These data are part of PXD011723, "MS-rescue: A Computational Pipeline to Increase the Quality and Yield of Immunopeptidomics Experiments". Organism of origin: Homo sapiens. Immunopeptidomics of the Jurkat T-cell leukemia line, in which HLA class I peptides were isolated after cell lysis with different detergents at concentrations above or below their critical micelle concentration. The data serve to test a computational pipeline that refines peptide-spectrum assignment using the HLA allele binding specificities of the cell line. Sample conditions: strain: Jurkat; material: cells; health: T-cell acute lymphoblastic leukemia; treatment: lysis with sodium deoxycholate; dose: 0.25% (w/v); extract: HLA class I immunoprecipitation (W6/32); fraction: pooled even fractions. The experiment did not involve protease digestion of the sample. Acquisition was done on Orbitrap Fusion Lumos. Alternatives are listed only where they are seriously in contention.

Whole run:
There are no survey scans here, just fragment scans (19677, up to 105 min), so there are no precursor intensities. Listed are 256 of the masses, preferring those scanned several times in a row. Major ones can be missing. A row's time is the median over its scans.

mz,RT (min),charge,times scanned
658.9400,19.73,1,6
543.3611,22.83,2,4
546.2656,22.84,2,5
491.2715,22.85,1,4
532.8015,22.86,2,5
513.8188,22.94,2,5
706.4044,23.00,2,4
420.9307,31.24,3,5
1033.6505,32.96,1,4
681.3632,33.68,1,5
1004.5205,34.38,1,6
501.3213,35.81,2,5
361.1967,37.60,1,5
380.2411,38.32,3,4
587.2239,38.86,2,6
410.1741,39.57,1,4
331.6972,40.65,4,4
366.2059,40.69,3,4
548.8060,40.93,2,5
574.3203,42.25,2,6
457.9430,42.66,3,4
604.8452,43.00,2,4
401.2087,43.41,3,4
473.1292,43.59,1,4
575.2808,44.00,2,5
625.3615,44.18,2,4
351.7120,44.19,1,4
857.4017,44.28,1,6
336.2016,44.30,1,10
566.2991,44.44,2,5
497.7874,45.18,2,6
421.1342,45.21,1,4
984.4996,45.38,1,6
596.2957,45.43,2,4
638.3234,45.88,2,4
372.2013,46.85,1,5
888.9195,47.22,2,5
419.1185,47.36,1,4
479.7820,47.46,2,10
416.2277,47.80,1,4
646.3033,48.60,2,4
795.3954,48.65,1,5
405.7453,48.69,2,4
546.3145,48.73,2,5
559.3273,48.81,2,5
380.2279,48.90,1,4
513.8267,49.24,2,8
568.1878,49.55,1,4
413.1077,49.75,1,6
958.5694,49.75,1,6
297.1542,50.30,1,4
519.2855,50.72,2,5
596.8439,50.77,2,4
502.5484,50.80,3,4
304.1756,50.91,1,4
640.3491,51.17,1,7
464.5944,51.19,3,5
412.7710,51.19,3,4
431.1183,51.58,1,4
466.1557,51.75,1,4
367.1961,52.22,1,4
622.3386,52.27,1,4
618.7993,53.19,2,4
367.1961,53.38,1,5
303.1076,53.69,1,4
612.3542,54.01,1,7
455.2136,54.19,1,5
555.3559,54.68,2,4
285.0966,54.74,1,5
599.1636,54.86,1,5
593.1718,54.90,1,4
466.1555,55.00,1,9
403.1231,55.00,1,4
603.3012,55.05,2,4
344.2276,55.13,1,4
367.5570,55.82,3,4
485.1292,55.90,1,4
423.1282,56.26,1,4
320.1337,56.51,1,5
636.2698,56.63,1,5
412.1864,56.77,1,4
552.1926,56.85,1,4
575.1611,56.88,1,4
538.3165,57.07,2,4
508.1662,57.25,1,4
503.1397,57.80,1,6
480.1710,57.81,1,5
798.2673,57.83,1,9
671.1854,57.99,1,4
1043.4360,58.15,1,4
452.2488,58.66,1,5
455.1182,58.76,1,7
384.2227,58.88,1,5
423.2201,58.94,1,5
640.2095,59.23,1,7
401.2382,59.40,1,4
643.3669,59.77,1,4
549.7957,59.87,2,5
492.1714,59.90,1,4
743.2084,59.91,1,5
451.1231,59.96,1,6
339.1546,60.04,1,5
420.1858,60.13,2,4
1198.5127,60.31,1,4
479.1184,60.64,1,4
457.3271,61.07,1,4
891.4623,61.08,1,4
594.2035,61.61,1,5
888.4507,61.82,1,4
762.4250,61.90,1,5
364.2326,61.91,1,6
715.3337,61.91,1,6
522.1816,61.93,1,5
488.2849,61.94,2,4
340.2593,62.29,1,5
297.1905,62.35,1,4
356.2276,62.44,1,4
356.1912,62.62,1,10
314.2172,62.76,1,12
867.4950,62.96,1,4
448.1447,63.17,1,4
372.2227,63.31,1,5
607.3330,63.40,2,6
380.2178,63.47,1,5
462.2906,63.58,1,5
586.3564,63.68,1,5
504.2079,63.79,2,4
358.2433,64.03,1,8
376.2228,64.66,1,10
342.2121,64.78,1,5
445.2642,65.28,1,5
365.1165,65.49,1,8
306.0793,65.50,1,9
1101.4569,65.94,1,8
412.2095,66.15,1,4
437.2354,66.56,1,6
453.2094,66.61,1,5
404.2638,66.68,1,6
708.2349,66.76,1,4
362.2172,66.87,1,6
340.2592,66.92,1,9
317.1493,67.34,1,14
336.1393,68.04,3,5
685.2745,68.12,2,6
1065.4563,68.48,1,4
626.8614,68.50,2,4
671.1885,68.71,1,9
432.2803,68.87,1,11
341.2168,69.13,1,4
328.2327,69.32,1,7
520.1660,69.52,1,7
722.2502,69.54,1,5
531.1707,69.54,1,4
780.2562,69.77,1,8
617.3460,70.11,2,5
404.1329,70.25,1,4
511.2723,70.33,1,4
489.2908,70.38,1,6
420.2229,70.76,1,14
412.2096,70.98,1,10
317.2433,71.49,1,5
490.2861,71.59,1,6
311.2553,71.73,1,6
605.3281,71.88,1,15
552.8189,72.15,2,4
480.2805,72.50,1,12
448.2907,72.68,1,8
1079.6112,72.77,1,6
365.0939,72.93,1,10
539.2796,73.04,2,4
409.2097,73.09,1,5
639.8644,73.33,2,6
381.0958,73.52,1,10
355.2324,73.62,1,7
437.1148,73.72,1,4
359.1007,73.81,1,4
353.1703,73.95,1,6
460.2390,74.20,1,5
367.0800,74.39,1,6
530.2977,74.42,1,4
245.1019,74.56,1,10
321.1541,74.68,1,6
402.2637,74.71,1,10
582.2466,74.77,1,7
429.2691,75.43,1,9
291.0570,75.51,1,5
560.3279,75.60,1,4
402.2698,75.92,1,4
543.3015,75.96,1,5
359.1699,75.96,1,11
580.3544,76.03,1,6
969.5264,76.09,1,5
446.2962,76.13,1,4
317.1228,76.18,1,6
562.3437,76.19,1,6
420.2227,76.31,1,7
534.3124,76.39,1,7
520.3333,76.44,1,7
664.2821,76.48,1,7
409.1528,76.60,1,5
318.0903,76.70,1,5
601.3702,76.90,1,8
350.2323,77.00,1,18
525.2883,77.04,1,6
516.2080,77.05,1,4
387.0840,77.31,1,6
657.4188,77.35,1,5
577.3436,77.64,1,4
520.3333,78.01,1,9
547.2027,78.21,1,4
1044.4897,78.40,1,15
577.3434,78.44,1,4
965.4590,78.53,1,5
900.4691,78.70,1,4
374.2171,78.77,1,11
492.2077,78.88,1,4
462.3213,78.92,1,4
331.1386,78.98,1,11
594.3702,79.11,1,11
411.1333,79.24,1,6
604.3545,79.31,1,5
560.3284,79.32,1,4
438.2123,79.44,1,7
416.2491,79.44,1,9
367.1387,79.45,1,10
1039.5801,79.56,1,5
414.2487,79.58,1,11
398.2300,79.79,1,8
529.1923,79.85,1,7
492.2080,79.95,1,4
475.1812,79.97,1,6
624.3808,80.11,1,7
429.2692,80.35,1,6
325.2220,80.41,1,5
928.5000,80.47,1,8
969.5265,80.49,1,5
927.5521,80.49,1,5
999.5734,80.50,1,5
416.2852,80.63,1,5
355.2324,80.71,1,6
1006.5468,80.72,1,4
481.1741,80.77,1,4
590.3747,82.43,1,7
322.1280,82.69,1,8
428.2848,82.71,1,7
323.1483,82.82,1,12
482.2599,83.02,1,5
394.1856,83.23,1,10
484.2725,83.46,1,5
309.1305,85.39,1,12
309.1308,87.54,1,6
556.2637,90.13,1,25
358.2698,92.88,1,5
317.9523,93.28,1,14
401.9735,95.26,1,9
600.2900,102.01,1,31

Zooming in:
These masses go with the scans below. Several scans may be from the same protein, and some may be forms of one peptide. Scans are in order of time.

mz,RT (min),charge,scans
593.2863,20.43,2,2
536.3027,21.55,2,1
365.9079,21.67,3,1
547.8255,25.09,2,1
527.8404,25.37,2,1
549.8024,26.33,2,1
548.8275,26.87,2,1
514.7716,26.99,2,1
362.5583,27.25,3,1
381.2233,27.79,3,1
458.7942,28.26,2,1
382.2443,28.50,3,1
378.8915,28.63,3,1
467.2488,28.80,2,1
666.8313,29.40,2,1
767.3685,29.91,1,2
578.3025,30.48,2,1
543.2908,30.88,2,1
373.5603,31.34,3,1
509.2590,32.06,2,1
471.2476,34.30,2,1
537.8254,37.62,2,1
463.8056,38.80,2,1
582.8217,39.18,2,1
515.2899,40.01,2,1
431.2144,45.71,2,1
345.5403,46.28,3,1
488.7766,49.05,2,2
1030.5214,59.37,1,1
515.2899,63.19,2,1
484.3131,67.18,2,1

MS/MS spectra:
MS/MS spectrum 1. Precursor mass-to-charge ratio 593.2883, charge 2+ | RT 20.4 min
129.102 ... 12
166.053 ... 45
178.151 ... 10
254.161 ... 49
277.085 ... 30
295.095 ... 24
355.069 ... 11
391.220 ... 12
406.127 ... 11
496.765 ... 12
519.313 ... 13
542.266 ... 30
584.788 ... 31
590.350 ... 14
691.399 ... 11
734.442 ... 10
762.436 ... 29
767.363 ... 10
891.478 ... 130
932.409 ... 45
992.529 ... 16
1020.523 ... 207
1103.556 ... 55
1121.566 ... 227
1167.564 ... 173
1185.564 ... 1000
Ions assigned: {"166.053": "y1", "254.161": "b2", "277.085": "y2-H2O", "295.095": "y2", "391.220": "b3", "406.127": "y3-H2O", "519.313": "b4", "590.350": "b5", "691.399": "b6", "734.442": "a7", "762.436": "b7", "891.478": "b8", "932.409": "y8", "992.529": "a9", "1020.523": "b9", "1185.564": "parent"}
Best match: RPHKATAEEM(ox)
Confidence in the match: firm

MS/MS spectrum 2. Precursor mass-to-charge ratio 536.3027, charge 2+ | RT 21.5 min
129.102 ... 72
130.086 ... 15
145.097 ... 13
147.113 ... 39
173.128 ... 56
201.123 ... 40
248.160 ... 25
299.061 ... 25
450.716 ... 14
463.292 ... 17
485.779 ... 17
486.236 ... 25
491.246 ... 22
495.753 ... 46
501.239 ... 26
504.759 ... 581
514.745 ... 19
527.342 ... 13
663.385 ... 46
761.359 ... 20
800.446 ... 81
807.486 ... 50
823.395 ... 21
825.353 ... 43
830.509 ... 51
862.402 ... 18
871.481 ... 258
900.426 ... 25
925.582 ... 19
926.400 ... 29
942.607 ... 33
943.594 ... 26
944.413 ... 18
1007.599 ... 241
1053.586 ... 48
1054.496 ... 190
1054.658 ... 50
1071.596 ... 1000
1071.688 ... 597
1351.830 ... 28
Ions assigned: {"129.102": "y1-H2O", "130.086": "y1-NH3", "147.113": "y1", "173.128": "a2", "201.123": "b2", "485.779": "y8 2+", "663.385": "y5", "800.446": "y6", "807.486": "y7-CH4SO", "871.481": "y7", "1071.596": "parent"}
Best match: TVAHKIM(ox)QK
Confidence in the match: good

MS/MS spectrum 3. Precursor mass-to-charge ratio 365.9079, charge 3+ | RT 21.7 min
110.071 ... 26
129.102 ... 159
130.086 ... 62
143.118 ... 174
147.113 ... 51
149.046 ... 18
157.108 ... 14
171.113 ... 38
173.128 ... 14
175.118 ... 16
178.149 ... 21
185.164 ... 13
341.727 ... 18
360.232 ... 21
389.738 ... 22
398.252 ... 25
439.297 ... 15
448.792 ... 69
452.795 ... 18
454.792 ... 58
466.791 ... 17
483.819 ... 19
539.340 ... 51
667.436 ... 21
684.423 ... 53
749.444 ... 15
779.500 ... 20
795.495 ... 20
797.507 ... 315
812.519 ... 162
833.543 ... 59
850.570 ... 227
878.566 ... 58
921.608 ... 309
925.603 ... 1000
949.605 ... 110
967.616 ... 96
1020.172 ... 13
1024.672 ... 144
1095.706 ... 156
Ions assigned: {"129.102": "y1-H2O", "130.086": "y1-NH3", "143.118": "a2", "147.113": "y1", "171.113": "b2", "360.232": "parent-NH3 3+", "398.252": "y6-NH3 2+", "454.792": "y7-NH3 2+", "466.791": "b8-NH3 2+", "539.340": "y4-NH3", "667.436": "y5-NH3", "795.495": "y6-NH3", "812.519": "y6", "921.608": "a8", "925.603": "y7", "949.605": "b8", "1024.672": "y8", "1095.706": "parent"}
Best match: AVIQKPRRK
Confidence in the match: firm

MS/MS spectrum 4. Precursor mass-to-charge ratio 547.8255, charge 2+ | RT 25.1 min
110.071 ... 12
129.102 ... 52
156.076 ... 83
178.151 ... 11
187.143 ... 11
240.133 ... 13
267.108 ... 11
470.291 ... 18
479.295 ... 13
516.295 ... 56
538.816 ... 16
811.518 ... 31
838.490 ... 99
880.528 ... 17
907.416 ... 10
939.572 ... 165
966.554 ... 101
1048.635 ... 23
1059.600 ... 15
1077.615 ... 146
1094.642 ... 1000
Ions assigned: {"110.071": "immonium H", "156.076": "y1", "240.133": "b2-NH3", "267.108": "y2-NH3", "470.291": "b8 2+", "538.816": "parent-H2O 2+", "811.518": "b7", "838.490": "y7", "939.572": "b8", "966.554": "y8", "1094.642": "parent"}
Best match: KQATRILQH
Confidence in the match: firm

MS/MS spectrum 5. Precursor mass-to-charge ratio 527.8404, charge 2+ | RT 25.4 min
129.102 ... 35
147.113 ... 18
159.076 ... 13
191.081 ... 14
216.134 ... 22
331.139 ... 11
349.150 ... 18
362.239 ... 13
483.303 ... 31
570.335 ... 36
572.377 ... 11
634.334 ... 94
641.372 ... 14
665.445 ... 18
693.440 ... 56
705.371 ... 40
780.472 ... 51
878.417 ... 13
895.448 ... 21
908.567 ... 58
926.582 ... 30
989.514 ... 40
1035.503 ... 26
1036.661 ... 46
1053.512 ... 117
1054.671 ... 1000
Ions assigned: {"129.102": "y1-H2O", "147.113": "y1", "362.239": "y3", "483.303": "b4", "572.377": "y5", "665.445": "a6", "693.440": "b6", "780.472": "b7", "908.567": "b8", "1054.671": "parent"}
Best match: RQVVPISKK
Confidence in the match: good

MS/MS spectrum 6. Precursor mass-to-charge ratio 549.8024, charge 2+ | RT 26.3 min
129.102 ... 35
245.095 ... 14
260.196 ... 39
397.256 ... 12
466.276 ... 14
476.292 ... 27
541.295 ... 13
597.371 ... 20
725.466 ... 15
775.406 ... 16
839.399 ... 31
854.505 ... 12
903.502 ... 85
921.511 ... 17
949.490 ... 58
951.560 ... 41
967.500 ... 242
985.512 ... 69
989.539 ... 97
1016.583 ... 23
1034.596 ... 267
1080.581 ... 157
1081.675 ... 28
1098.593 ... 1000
Ions assigned: {"245.095": "b2", "260.196": "y2", "397.256": "y3", "466.276": "y4-H2O", "597.371": "y5", "725.466": "y6", "775.406": "b7-CH4SO", "839.399": "b7", "854.505": "y7", "903.502": "b8-CH4SO", "949.490": "b8-H2O", "951.560": "y8", "967.500": "b8", "1098.593": "parent"}
Best match: M(ox)PEKLSHKL
Confidence in the match: firm

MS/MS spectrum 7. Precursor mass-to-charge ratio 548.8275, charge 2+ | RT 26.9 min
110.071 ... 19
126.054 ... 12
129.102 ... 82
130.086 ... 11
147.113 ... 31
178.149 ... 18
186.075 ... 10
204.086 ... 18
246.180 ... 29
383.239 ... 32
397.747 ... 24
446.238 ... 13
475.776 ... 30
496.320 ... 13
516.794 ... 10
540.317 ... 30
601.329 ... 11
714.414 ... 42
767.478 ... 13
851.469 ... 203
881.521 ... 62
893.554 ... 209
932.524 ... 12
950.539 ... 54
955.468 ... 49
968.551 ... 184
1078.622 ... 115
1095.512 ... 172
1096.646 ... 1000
Ions assigned: {"110.071": "immonium H", "129.102": "y1-H2O", "130.086": "y1-NH3", "147.113": "y1", "246.180": "y2", "383.239": "y3", "475.776": "b9 2+", "496.320": "y4", "540.317": "parent-NH3 2+", "601.329": "b6", "714.414": "b7", "767.478": "y7", "851.469": "b8", "881.521": "y8", "932.524": "b9-H2O", "950.539": "b9", "968.551": "y9", "1096.646": "parent"}
Best match: KSNGTIIHVK
Confidence in the match: firm

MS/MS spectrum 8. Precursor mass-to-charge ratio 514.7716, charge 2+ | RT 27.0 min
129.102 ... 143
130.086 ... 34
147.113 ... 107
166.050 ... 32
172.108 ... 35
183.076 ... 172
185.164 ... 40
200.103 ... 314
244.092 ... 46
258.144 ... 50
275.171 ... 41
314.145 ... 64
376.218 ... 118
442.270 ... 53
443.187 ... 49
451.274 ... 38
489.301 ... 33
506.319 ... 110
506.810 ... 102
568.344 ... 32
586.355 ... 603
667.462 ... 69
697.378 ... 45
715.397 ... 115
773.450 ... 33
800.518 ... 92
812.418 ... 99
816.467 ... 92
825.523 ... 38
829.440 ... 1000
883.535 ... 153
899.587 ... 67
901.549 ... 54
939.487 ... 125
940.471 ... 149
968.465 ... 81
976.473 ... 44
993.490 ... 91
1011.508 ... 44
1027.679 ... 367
Ions assigned: {"129.102": "y1-H2O", "130.086": "y1-NH3", "147.113": "y1", "172.108": "a2", "183.076": "b2-NH3", "200.103": "b2", "244.092": "int. NE", "258.144": "y2-NH3", "275.171": "y2", "314.145": "b3", "376.218": "y3", "443.187": "b4", "489.301": "y4", "568.344": "y5-H2O", "586.355": "y5", "715.397": "y6", "812.418": "y7-NH3", "829.440": "y7", "939.487": "y8-H2O", "940.471": "y8-NH3"}
Best match: AQNEPLTQK
Confidence in the match: firm

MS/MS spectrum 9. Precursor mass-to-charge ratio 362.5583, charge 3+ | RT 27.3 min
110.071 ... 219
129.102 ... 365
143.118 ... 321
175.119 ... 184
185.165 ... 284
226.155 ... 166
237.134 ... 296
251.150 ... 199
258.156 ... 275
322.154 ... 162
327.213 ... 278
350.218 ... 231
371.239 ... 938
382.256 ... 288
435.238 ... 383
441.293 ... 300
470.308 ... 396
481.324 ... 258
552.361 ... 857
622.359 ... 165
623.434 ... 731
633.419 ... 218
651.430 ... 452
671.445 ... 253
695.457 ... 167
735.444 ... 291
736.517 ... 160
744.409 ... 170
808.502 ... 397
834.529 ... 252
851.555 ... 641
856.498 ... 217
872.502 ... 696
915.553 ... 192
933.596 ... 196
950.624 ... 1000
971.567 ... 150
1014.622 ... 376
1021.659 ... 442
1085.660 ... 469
Ions assigned: {"143.118": "a2", "175.119": "y1", "258.156": "y2-CH4SO", "322.154": "y2", "327.213": "b3", "371.239": "y3-CH4SO", "382.256": "int. RPK", "435.238": "y3", "470.308": "y4-CH4SO", "481.324": "int. VRPK", "552.361": "b5", "623.434": "a6", "633.419": "b6-H2O", "651.430": "b6", "695.457": "y6-CH4SO", "851.555": "y7-CH4SO", "915.553": "y7", "950.624": "y8-CH4SO", "1014.622": "y8", "1085.660": "parent"}
Best match: AVRPKVLM(ox)R
Confidence in the match: firm

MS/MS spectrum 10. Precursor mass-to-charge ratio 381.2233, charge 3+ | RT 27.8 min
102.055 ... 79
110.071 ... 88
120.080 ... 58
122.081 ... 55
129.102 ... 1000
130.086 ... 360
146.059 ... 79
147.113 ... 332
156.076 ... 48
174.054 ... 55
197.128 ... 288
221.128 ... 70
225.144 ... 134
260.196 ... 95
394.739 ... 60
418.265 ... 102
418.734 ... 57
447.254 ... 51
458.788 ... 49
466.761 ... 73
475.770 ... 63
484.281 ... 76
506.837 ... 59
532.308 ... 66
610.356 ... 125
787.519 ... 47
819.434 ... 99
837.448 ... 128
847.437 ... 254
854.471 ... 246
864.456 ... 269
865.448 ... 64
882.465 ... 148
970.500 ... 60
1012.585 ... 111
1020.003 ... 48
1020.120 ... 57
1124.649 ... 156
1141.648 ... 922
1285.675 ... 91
Ions assigned: {"102.055": "immonium E", "129.102": "y1-H2O", "130.086": "y1-NH3", "147.113": "y1", "197.128": "a2", "260.196": "y2", "418.265": "y4", "532.308": "y5", "610.356": "b5", "854.471": "a8", "864.456": "b8-H2O", "865.448": "b8-NH3", "882.465": "b8", "1141.648": "parent"}
Best match: (pyro)-QLKKENGTLK
Confidence in the match: good

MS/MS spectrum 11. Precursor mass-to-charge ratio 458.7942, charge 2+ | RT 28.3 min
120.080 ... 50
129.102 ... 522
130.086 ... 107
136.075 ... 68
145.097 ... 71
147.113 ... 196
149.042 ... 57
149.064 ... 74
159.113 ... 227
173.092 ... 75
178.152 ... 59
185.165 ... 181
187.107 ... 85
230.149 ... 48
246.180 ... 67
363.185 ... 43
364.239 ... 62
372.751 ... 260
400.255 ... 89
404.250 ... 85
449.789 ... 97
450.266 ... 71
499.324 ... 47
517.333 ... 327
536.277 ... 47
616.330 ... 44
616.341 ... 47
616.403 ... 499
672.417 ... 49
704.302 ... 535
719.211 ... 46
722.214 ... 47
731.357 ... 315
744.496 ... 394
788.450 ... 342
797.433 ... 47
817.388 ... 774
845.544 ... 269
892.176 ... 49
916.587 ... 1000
Ions assigned: {"129.102": "y1-H2O", "130.086": "y1-NH3", "145.097": "a2", "147.113": "y1", "173.092": "b2", "246.180": "y2", "364.239": "y7-NH3 2+", "372.751": "y7 2+", "400.255": "b4", "404.250": "y4", "449.789": "parent-H2O 2+", "499.324": "y5-H2O", "517.333": "y5", "616.403": "y6", "744.496": "y7", "845.544": "y8", "916.587": "parent"}
Best match: ATKVLGTVK
Confidence in the match: firm

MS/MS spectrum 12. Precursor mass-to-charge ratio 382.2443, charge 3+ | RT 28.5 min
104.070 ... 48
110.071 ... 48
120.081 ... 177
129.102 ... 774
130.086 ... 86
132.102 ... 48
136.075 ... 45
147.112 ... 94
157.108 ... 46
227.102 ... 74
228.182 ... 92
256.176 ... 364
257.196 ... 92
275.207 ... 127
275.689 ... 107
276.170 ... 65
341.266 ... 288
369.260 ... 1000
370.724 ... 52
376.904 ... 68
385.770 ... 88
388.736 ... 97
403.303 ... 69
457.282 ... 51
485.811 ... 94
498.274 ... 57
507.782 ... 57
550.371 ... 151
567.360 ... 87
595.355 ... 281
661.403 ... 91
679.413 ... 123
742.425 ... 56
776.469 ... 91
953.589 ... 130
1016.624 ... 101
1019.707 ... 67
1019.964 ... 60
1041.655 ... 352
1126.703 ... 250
Ions assigned: {"120.081": "b2-NH3 2+", "129.102": "y1-H2O", "130.086": "y1-NH3", "147.112": "y1", "227.102": "int. PE", "228.182": "a2", "256.176": "b2", "257.196": "y2-H2O", "275.207": "y2", "275.689": "y4 2+", "276.170": "int. FK", "341.266": "a3", "369.260": "b3", "388.736": "y6 2+", "403.303": "y3", "485.811": "y8-H2O 2+", "550.371": "y4", "567.360": "a5", "595.355": "b5", "661.403": "y5-H2O", "679.413": "y5", "742.425": "b6", "776.469": "y6"}
Best match: RVLPEFKKK
Confidence in the match: firm

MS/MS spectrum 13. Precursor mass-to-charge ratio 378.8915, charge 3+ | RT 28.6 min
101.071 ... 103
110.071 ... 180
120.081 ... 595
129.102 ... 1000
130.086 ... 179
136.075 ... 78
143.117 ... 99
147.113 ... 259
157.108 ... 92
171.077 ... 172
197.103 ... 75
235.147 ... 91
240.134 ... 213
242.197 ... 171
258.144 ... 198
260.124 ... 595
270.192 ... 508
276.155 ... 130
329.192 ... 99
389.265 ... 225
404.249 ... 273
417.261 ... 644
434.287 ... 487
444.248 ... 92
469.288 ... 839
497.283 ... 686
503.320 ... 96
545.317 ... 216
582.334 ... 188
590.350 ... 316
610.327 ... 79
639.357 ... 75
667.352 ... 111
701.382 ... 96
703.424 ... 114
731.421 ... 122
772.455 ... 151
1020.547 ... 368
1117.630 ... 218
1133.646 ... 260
Ions assigned: {"101.071": "immonium Q", "120.081": "immonium F", "129.102": "y1-H2O", "130.086": "y1-NH3", "147.113": "y1", "242.197": "a2", "258.144": "y2-H2O", "270.192": "b2", "276.155": "y2", "389.265": "a3", "404.249": "y3", "417.261": "b3", "503.320": "y4", "545.317": "b4", "590.350": "y5", "701.382": "y6-NH3", "703.424": "a6", "731.421": "b6"}
Best match: RLFQSVKEK
Confidence in the match: firm

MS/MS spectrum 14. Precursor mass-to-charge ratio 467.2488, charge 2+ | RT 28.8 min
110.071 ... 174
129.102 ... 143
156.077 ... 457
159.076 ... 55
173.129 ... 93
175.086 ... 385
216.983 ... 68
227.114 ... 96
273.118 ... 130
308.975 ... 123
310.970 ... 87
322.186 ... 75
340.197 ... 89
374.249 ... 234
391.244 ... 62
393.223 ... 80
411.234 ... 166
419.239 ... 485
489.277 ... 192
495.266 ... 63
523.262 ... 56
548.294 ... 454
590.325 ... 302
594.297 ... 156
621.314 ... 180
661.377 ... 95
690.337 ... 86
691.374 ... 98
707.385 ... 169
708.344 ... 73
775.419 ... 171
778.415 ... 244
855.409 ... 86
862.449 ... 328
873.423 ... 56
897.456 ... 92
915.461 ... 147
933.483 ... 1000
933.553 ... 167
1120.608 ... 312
Ions assigned: {"110.071": "immonium H", "156.077": "y1", "159.076": "b2", "227.114": "y2", "273.118": "b3", "322.186": "y3-H2O", "340.197": "y3", "393.223": "y4-H2O", "411.234": "y4", "495.266": "a5", "523.262": "b5", "548.294": "y5", "594.297": "b6", "661.377": "y6", "707.385": "b7", "775.419": "y7", "778.415": "b8", "862.449": "y8", "933.483": "parent"}
Best match: ASNLHALAH
Confidence in the match: firm

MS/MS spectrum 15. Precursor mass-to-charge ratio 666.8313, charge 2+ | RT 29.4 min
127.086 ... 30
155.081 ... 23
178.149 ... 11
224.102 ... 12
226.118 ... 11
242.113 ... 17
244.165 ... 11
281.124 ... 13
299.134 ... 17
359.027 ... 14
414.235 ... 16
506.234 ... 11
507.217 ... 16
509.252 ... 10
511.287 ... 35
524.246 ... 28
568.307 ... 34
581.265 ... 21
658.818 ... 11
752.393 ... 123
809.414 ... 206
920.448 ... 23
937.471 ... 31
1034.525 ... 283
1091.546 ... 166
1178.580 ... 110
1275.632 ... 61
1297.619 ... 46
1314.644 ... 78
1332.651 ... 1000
Ions assigned: none made
Best match: no confident match

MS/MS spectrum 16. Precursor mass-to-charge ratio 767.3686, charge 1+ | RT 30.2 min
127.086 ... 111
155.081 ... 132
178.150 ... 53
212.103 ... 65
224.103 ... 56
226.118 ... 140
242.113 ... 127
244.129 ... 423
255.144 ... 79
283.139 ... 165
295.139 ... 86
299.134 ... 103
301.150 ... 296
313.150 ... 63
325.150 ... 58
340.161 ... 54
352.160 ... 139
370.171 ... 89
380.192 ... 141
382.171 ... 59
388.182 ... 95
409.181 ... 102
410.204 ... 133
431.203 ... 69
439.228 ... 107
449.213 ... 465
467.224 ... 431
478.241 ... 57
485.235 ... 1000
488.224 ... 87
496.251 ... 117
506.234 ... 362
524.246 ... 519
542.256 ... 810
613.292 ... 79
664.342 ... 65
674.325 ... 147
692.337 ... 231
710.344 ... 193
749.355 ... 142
Ions assigned: {"127.086": "a2", "155.081": "b2", "224.103": "int. GPS-H2O", "226.118": "b3", "242.113": "int. GPS", "244.129": "y3", "255.144": "a4", "283.139": "b4", "299.134": "int. GPSG", "301.150": "y4", "313.150": "int. AGPS", "370.171": "y5-H2O", "380.192": "b5", "388.182": "y5", "410.204": "int. PAGPS", "439.228": "a6", "449.213": "b6-H2O", "467.224": "b6", "485.235": "y6", "496.251": "a7", "506.234": "b7-H2O", "524.246": "b7", "542.256": "y7", "613.292": "y8", "664.342": "a9", "674.325": "b9-H2O", "692.337": "b9", "710.344": "y9", "749.355": "parent-H2O"}
Best match: GPAGPSGPAG
Confidence in the match: firm

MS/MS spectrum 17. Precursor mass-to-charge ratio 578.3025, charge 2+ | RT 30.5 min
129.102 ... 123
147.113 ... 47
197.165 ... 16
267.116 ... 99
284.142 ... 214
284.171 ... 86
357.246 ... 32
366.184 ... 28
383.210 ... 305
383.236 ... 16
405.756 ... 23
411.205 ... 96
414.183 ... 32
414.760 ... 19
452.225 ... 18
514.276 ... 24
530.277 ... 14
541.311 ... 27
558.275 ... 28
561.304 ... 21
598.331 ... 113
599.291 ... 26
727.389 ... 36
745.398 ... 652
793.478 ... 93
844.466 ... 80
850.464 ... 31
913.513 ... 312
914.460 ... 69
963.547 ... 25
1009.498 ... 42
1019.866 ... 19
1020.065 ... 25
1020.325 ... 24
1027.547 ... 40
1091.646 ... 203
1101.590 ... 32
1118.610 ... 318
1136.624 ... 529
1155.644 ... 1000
Ions assigned: none made
Best match: no confident match

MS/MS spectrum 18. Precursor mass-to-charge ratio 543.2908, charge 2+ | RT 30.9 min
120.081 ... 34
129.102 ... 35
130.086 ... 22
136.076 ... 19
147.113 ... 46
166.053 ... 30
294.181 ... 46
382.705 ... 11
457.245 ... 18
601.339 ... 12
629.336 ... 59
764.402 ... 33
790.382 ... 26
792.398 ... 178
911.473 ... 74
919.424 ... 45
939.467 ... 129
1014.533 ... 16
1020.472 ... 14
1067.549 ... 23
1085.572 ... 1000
Ions assigned: {"120.081": "immonium F", "129.102": "y1-H2O", "130.086": "y1-NH3", "136.076": "immonium Y", "147.113": "y1", "294.181": "y2", "457.245": "y3", "601.339": "a6", "629.336": "b6", "764.402": "a7", "792.398": "b7", "911.473": "a8", "939.467": "b8", "1014.533": "y8", "1085.572": "parent"}
Best match: ATNRSVYFK
Confidence in the match: firm

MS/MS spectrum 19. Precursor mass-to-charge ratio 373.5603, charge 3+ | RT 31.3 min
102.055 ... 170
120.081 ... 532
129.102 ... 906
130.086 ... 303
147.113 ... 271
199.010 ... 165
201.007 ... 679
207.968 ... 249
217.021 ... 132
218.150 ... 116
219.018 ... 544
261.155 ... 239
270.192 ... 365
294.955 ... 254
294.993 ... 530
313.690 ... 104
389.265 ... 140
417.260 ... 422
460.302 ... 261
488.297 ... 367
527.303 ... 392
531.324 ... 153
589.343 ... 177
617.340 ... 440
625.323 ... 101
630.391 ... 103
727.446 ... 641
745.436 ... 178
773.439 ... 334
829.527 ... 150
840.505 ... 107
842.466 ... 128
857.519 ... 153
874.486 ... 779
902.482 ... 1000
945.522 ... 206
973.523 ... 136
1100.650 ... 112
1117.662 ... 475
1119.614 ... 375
Ions assigned: {"102.055": "immonium E", "120.081": "immonium F", "129.102": "y1-H2O", "130.086": "y1-NH3", "147.113": "y1", "261.155": "y2", "270.192": "b2", "389.265": "a3", "417.260": "b3", "460.302": "a4", "488.297": "b4", "589.343": "a5", "617.340": "b5", "745.436": "b6", "840.505": "b7-H2O"}
Best match: RLFAEKINK
Confidence in the match: firm

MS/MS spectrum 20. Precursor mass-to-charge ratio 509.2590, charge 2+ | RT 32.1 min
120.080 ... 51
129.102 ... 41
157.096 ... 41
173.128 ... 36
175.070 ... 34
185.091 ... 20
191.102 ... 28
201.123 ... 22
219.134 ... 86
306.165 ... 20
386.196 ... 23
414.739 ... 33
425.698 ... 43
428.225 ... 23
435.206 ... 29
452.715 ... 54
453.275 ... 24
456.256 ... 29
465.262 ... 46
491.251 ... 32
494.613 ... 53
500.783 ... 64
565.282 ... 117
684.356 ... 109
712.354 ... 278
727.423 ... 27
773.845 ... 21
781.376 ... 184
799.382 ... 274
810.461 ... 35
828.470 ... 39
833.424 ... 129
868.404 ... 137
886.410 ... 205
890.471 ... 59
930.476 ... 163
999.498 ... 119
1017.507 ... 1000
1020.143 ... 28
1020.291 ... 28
Ions assigned: {"120.080": "immonium F", "157.096": "a2", "175.070": "int. SS", "185.091": "b2", "201.123": "y2-H2O", "219.134": "y2", "306.165": "y3", "428.225": "b4", "565.282": "b5", "684.356": "a6", "712.354": "b6", "781.376": "b7-H2O", "799.382": "b7", "833.424": "y7", "868.404": "b8-H2O", "886.410": "b8", "930.476": "y8", "1017.507": "parent"}
Best match: SPSRHFSSL
Confidence in the match: firm

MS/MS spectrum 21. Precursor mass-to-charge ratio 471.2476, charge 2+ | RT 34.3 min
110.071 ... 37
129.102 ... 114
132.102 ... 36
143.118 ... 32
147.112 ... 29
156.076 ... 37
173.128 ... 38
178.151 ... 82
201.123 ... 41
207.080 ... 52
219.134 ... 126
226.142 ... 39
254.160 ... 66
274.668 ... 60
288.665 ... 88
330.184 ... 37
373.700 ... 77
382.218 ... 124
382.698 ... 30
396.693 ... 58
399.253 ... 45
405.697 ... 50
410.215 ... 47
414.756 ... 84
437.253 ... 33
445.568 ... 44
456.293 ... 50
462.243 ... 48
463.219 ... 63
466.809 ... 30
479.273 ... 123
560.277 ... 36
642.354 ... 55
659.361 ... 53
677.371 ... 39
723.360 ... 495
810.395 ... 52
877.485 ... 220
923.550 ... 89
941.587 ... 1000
Ions assigned: {"132.102": "y1", "201.123": "y2-H2O", "219.134": "y2", "254.160": "b2", "288.665": "b5 2+", "382.218": "b3", "396.693": "b7-H2O 2+", "405.697": "b7 2+", "462.243": "parent-H2O 2+", "463.219": "y4", "479.273": "b4", "560.277": "y5", "659.361": "b6-CH4SO", "723.360": "b6", "810.395": "b7"}
Best match: PRQPPM(ox)SL
Confidence in the match: good

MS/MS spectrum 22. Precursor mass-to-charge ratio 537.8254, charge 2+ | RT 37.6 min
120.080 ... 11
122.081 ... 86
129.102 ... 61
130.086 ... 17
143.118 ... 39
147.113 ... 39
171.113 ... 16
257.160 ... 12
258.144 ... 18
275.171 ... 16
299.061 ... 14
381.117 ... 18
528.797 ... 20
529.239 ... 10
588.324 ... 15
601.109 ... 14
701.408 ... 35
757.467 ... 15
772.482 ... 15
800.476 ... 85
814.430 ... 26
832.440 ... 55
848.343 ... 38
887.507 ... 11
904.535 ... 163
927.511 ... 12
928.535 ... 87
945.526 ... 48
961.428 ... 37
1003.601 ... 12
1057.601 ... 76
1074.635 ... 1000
Ions assigned: {"120.080": "immonium F", "129.102": "y1-H2O", "130.086": "y1-NH3", "143.118": "a2", "147.113": "y1", "171.113": "b2", "257.160": "y2-H2O", "258.144": "y2-NH3", "275.171": "y2", "588.324": "b5", "701.408": "b6", "757.467": "y6", "772.482": "a7", "800.476": "b7", "887.507": "y7-NH3", "904.535": "y7", "928.535": "b8", "1003.601": "y8", "1074.635": "parent"}
Best match: AVFNRIVQK
Confidence in the match: firm

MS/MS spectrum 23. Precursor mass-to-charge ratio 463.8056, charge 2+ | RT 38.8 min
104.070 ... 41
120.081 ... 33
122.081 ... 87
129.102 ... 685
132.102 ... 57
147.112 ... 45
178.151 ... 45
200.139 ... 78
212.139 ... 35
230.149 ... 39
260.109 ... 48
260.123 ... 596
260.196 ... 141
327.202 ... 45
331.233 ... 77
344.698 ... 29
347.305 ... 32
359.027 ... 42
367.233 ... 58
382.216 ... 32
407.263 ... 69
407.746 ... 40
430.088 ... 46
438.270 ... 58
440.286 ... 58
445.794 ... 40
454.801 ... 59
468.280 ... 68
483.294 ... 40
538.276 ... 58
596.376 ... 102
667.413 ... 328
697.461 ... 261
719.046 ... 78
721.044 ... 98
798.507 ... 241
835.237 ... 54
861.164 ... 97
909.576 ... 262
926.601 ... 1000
Ions assigned: {"132.102": "y1", "212.139": "b2-H2O", "230.149": "b2", "260.196": "y2", "331.233": "y3", "367.233": "int. GPVL", "454.801": "parent-H2O 2+", "483.294": "b5", "596.376": "b6", "667.413": "b7", "697.461": "y7", "798.507": "y8", "926.601": "parent"}
Best match: KTGPVLAKL
Confidence in the match: firm

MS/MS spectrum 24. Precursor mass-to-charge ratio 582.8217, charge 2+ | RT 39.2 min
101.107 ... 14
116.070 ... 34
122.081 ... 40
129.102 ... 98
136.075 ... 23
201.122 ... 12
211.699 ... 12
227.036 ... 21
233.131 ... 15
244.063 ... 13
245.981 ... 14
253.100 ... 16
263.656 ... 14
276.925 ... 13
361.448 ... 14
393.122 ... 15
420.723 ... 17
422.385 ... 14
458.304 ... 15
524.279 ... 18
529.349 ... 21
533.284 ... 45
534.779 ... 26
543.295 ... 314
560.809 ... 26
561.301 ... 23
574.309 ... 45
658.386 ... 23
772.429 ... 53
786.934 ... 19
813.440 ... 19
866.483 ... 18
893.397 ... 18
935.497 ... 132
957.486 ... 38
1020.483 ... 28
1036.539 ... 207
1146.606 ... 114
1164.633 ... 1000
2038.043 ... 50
Ions assigned: {"101.107": "a1", "136.075": "immonium Y", "458.304": "y4", "524.279": "b9 2+", "529.349": "y5", "574.309": "parent-NH3 2+", "658.386": "y6", "772.429": "y7", "935.497": "y8", "1036.539": "y9", "1164.633": "parent"}
Best match: KTYNEALARV
Confidence in the match: firm

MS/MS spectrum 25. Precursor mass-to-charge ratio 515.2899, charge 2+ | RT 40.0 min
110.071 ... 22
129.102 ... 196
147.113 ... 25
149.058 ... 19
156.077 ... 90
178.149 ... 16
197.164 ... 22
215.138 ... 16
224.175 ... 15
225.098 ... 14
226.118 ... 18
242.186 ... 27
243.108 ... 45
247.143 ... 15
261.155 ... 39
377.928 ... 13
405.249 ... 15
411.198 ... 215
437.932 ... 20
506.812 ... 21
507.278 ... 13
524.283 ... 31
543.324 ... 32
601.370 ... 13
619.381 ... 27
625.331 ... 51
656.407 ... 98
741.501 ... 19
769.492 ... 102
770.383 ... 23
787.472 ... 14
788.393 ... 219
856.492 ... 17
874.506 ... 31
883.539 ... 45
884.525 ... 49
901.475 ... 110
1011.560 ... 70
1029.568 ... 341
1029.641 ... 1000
Ions assigned: {"110.071": "immonium H", "156.077": "y1", "224.175": "b2-H2O", "225.098": "y2-H2O", "242.186": "b2", "243.108": "y2", "405.249": "b3", "411.198": "y4", "524.283": "y5", "601.370": "b5-H2O", "619.381": "b5", "625.331": "y6", "770.383": "y7-H2O", "787.472": "b7", "788.393": "y7", "856.492": "b8-H2O", "874.506": "b8", "901.475": "y8", "1029.568": "parent"}
Best match: KLYTLPASH
Confidence in the match: firm

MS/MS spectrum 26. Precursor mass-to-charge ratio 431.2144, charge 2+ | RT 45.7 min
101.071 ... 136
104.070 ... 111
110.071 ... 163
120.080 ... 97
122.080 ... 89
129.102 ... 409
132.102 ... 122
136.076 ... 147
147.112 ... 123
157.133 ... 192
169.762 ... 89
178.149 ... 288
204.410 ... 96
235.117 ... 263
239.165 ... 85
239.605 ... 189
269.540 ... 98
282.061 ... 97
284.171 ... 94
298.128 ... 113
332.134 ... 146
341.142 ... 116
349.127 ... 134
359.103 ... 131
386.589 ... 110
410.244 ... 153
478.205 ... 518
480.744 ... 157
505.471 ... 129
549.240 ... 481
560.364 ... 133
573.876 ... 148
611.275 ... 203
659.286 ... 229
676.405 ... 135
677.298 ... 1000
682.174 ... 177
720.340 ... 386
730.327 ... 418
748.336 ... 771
Ions assigned: none made
Best match: unassigned

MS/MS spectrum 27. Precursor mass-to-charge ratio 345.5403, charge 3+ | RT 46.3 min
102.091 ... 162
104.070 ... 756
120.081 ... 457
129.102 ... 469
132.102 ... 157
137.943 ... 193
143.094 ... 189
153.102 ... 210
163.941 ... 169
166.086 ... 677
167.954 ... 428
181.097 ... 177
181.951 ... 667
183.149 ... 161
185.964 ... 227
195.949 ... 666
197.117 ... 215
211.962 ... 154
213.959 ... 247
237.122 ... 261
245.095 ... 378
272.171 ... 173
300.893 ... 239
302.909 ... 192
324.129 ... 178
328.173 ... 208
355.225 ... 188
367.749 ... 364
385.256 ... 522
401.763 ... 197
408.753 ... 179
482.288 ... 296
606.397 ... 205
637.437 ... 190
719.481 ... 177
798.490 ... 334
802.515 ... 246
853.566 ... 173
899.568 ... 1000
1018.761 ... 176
Ions assigned: {"120.081": "immonium F", "166.086": "y1", "237.122": "y2", "482.288": "y8 2+", "606.397": "y5", "719.481": "y6", "798.490": "b7", "802.515": "y7-CH4SO", "899.568": "y8-CH4SO"}
Best match: APM(ox)IKKIAF
Confidence in the match: firm

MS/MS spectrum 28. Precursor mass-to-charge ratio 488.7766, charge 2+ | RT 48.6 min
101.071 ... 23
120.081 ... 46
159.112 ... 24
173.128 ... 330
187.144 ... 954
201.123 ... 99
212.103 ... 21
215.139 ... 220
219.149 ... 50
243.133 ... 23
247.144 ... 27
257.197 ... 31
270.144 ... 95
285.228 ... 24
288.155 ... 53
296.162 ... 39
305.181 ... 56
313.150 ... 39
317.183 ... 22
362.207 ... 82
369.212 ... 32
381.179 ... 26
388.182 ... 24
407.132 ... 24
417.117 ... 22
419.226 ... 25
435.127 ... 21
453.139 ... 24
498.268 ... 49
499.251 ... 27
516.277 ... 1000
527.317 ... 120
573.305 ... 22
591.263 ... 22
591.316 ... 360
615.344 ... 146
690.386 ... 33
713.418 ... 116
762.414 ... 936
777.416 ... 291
Ions assigned: {"120.081": "immonium F", "187.144": "a2", "212.103": "int. PN", "215.139": "b2", "219.149": "int. FV-CO", "247.144": "int. FV", "288.155": "y3-NH3", "305.181": "y3", "313.150": "int. PNT", "362.207": "b3", "419.226": "y4", "498.268": "y5-H2O", "499.251": "y5-NH3", "516.277": "y5", "615.344": "y6", "762.414": "y7"}
Best match: TIFVPNTGK
Confidence in the match: firm

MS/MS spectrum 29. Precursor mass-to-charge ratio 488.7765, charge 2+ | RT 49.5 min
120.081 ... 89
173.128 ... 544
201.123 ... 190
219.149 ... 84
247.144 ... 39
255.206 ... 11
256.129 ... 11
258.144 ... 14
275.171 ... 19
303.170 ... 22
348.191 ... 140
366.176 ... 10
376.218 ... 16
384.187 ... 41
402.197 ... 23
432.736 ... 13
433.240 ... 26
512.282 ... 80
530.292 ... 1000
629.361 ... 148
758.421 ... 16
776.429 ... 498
Ions assigned: {"120.081": "immonium F", "173.128": "a2", "201.123": "b2", "219.149": "int. FV-CO", "247.144": "int. FV", "256.129": "int. PGT", "258.144": "y2-NH3", "275.171": "y2", "348.191": "b3", "376.218": "y3", "384.187": "int. PGTQ", "433.240": "y4", "512.282": "y5-H2O", "530.292": "y5", "629.361": "y6", "758.421": "y7-H2O", "776.429": "y7"}
Best match: SIFVPGTQK
Confidence in the match: firm

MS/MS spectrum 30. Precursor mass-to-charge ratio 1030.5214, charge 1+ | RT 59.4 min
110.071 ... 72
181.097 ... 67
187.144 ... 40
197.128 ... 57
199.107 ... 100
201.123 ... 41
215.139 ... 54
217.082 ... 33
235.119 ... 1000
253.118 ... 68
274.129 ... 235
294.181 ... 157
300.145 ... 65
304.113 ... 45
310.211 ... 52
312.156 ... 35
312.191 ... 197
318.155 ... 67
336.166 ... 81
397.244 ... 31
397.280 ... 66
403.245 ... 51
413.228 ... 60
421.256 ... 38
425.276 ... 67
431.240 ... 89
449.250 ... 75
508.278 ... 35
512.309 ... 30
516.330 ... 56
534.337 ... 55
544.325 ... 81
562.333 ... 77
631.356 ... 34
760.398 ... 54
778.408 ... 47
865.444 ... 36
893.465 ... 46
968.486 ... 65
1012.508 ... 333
Ions assigned: {"110.071": "immonium H", "181.097": "int. PT-H2O", "187.144": "int. TI-CO", "197.128": "int. TI-H2O", "199.107": "int. PT", "201.123": "int. IS", "215.139": "int. TI", "217.082": "int. SE", "235.119": "b2", "253.118": "y2", "294.181": "int. PTI-H2O", "304.113": "int. SES", "312.191": "int. PTI", "336.166": "b3", "421.256": "a4", "425.276": "int. PTII", "431.240": "b4-H2O", "449.250": "b4", "512.309": "int. PTIIS", "534.337": "a5", "544.325": "b5-H2O", "562.333": "b5", "631.356": "b6-H2O", "760.398": "b7-H2O", "778.408": "b7", "865.444": "b8", "893.465": "y8", "1012.508": "parent-H2O"}
Best match: HPTIISESF
Confidence in the match: firm

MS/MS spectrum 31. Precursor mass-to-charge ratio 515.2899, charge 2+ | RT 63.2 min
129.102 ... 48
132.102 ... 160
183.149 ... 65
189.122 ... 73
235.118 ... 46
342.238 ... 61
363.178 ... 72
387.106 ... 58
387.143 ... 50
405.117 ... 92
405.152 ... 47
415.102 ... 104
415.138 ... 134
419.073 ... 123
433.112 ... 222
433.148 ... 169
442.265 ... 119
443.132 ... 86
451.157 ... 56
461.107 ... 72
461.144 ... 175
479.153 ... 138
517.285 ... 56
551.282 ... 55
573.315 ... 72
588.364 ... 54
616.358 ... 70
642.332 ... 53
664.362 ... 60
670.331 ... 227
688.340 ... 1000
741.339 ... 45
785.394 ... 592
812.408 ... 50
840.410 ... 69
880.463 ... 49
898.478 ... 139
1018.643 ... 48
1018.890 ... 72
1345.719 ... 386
Ions assigned: {"132.102": "y1", "235.118": "b2", "342.238": "y3", "363.178": "b3", "551.282": "int. PQPID", "573.315": "b5", "670.331": "b6-H2O", "688.340": "b6", "785.394": "b7", "880.463": "b8-H2O", "898.478": "b8"}
Best match: HPQPIDPLL
Confidence in the match: good

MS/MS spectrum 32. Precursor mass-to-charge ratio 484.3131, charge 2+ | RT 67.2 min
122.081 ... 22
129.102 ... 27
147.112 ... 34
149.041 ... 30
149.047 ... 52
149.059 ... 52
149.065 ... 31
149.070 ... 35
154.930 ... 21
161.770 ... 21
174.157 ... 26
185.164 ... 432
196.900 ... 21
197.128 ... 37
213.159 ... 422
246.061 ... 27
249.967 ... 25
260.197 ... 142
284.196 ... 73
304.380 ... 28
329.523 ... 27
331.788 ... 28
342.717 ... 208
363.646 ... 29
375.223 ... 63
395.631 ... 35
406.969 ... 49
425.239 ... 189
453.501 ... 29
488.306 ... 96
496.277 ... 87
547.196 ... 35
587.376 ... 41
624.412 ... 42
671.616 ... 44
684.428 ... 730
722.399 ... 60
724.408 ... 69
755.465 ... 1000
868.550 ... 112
Ions assigned: {"129.102": "y1-H2O", "147.112": "y1", "185.164": "a2", "197.128": "int. PV", "213.159": "b2", "260.197": "y2", "284.196": "b3", "342.717": "y6 2+", "375.223": "y3", "425.239": "int. PVID", "488.306": "y4", "587.376": "y5", "684.428": "y6", "755.465": "y7", "868.550": "y8"}
Best match: VLAPVIDLK
Confidence in the match: firm

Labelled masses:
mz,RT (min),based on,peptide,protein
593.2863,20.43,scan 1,RPHKATAEEM(ox),HDAC2
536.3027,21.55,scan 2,TVAHKIM(ox)QK,RBM17
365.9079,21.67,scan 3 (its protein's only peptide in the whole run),AVIQKPRRK,TMEM237 (rests on one peptide)
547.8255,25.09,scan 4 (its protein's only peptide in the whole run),KQATRILQH,C5orf34 (rests on one peptide)
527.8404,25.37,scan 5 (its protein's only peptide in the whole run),RQVVPISKK,RRP36 (rests on one peptide)
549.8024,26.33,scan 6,M(ox)PEKLSHKL,MRPS7
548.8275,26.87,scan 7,KSNGTIIHVK,CD28
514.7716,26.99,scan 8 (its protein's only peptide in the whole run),AQNEPLTQK,SCAF4 (rests on one peptide)
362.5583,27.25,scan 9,AVRPKVLM(ox)R,RPL34
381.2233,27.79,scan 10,(pyro)-QLKKENGTLK,ATF6
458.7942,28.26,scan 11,ATKVLGTVK,YBX1 (or a close relative)
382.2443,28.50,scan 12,RVLPEFKKK,FOCAD
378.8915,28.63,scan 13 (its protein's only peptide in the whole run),RLFQSVKEK,TBC1D32 (rests on one peptide)
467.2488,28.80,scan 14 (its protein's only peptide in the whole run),ASNLHALAH,ZFP36L2 (rests on one peptide)
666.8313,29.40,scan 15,no label,-
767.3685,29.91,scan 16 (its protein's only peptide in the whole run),GPAGPSGPAG,COL1A2 (rests on one peptide)
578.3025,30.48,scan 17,no label,-
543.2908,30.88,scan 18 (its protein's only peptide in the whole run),ATNRSVYFK,NUP153 (rests on one peptide)
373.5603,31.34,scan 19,RLFAEKINK,FLII
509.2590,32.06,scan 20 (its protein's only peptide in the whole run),SPSRHFSSL,POLQ (rests on one peptide)
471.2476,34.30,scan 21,PRQPPM(ox)SL,FLII
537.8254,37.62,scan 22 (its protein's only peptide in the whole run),AVFNRIVQK,B3GALNT2 (rests on one peptide)
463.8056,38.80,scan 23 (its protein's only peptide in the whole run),KTGPVLAKL,BIN3 (rests on one peptide)
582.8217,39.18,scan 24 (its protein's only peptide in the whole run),KTYNEALARV,UNC13D (rests on one peptide)
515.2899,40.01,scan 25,KLYTLPASH,TSC2
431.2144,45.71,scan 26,no label,-
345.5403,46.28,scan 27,APM(ox)IKKIAF,RIF1
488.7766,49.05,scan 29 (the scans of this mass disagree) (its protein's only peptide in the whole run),SIFVPGTQK,ADAT1 (rests on one peptide)
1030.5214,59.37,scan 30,HPTIISESF,CCT4
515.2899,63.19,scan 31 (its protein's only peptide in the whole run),HPQPIDPLL,CAND1 (rests on one peptide)
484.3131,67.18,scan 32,VLAPVIDLK,RBM17

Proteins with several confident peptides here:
- Scans 2 and 32: 2 peptides of Splicing factor 45 (RBM17, Q96I25). These scans cover residues 50-58 and 237-245 of its 401 residues.
- Scans 19 and 21: 2 peptides of Protein flightless-1 homolog (FLII, Q13045). These scans cover residues 673-681 and 883-890 of its 1269 residues.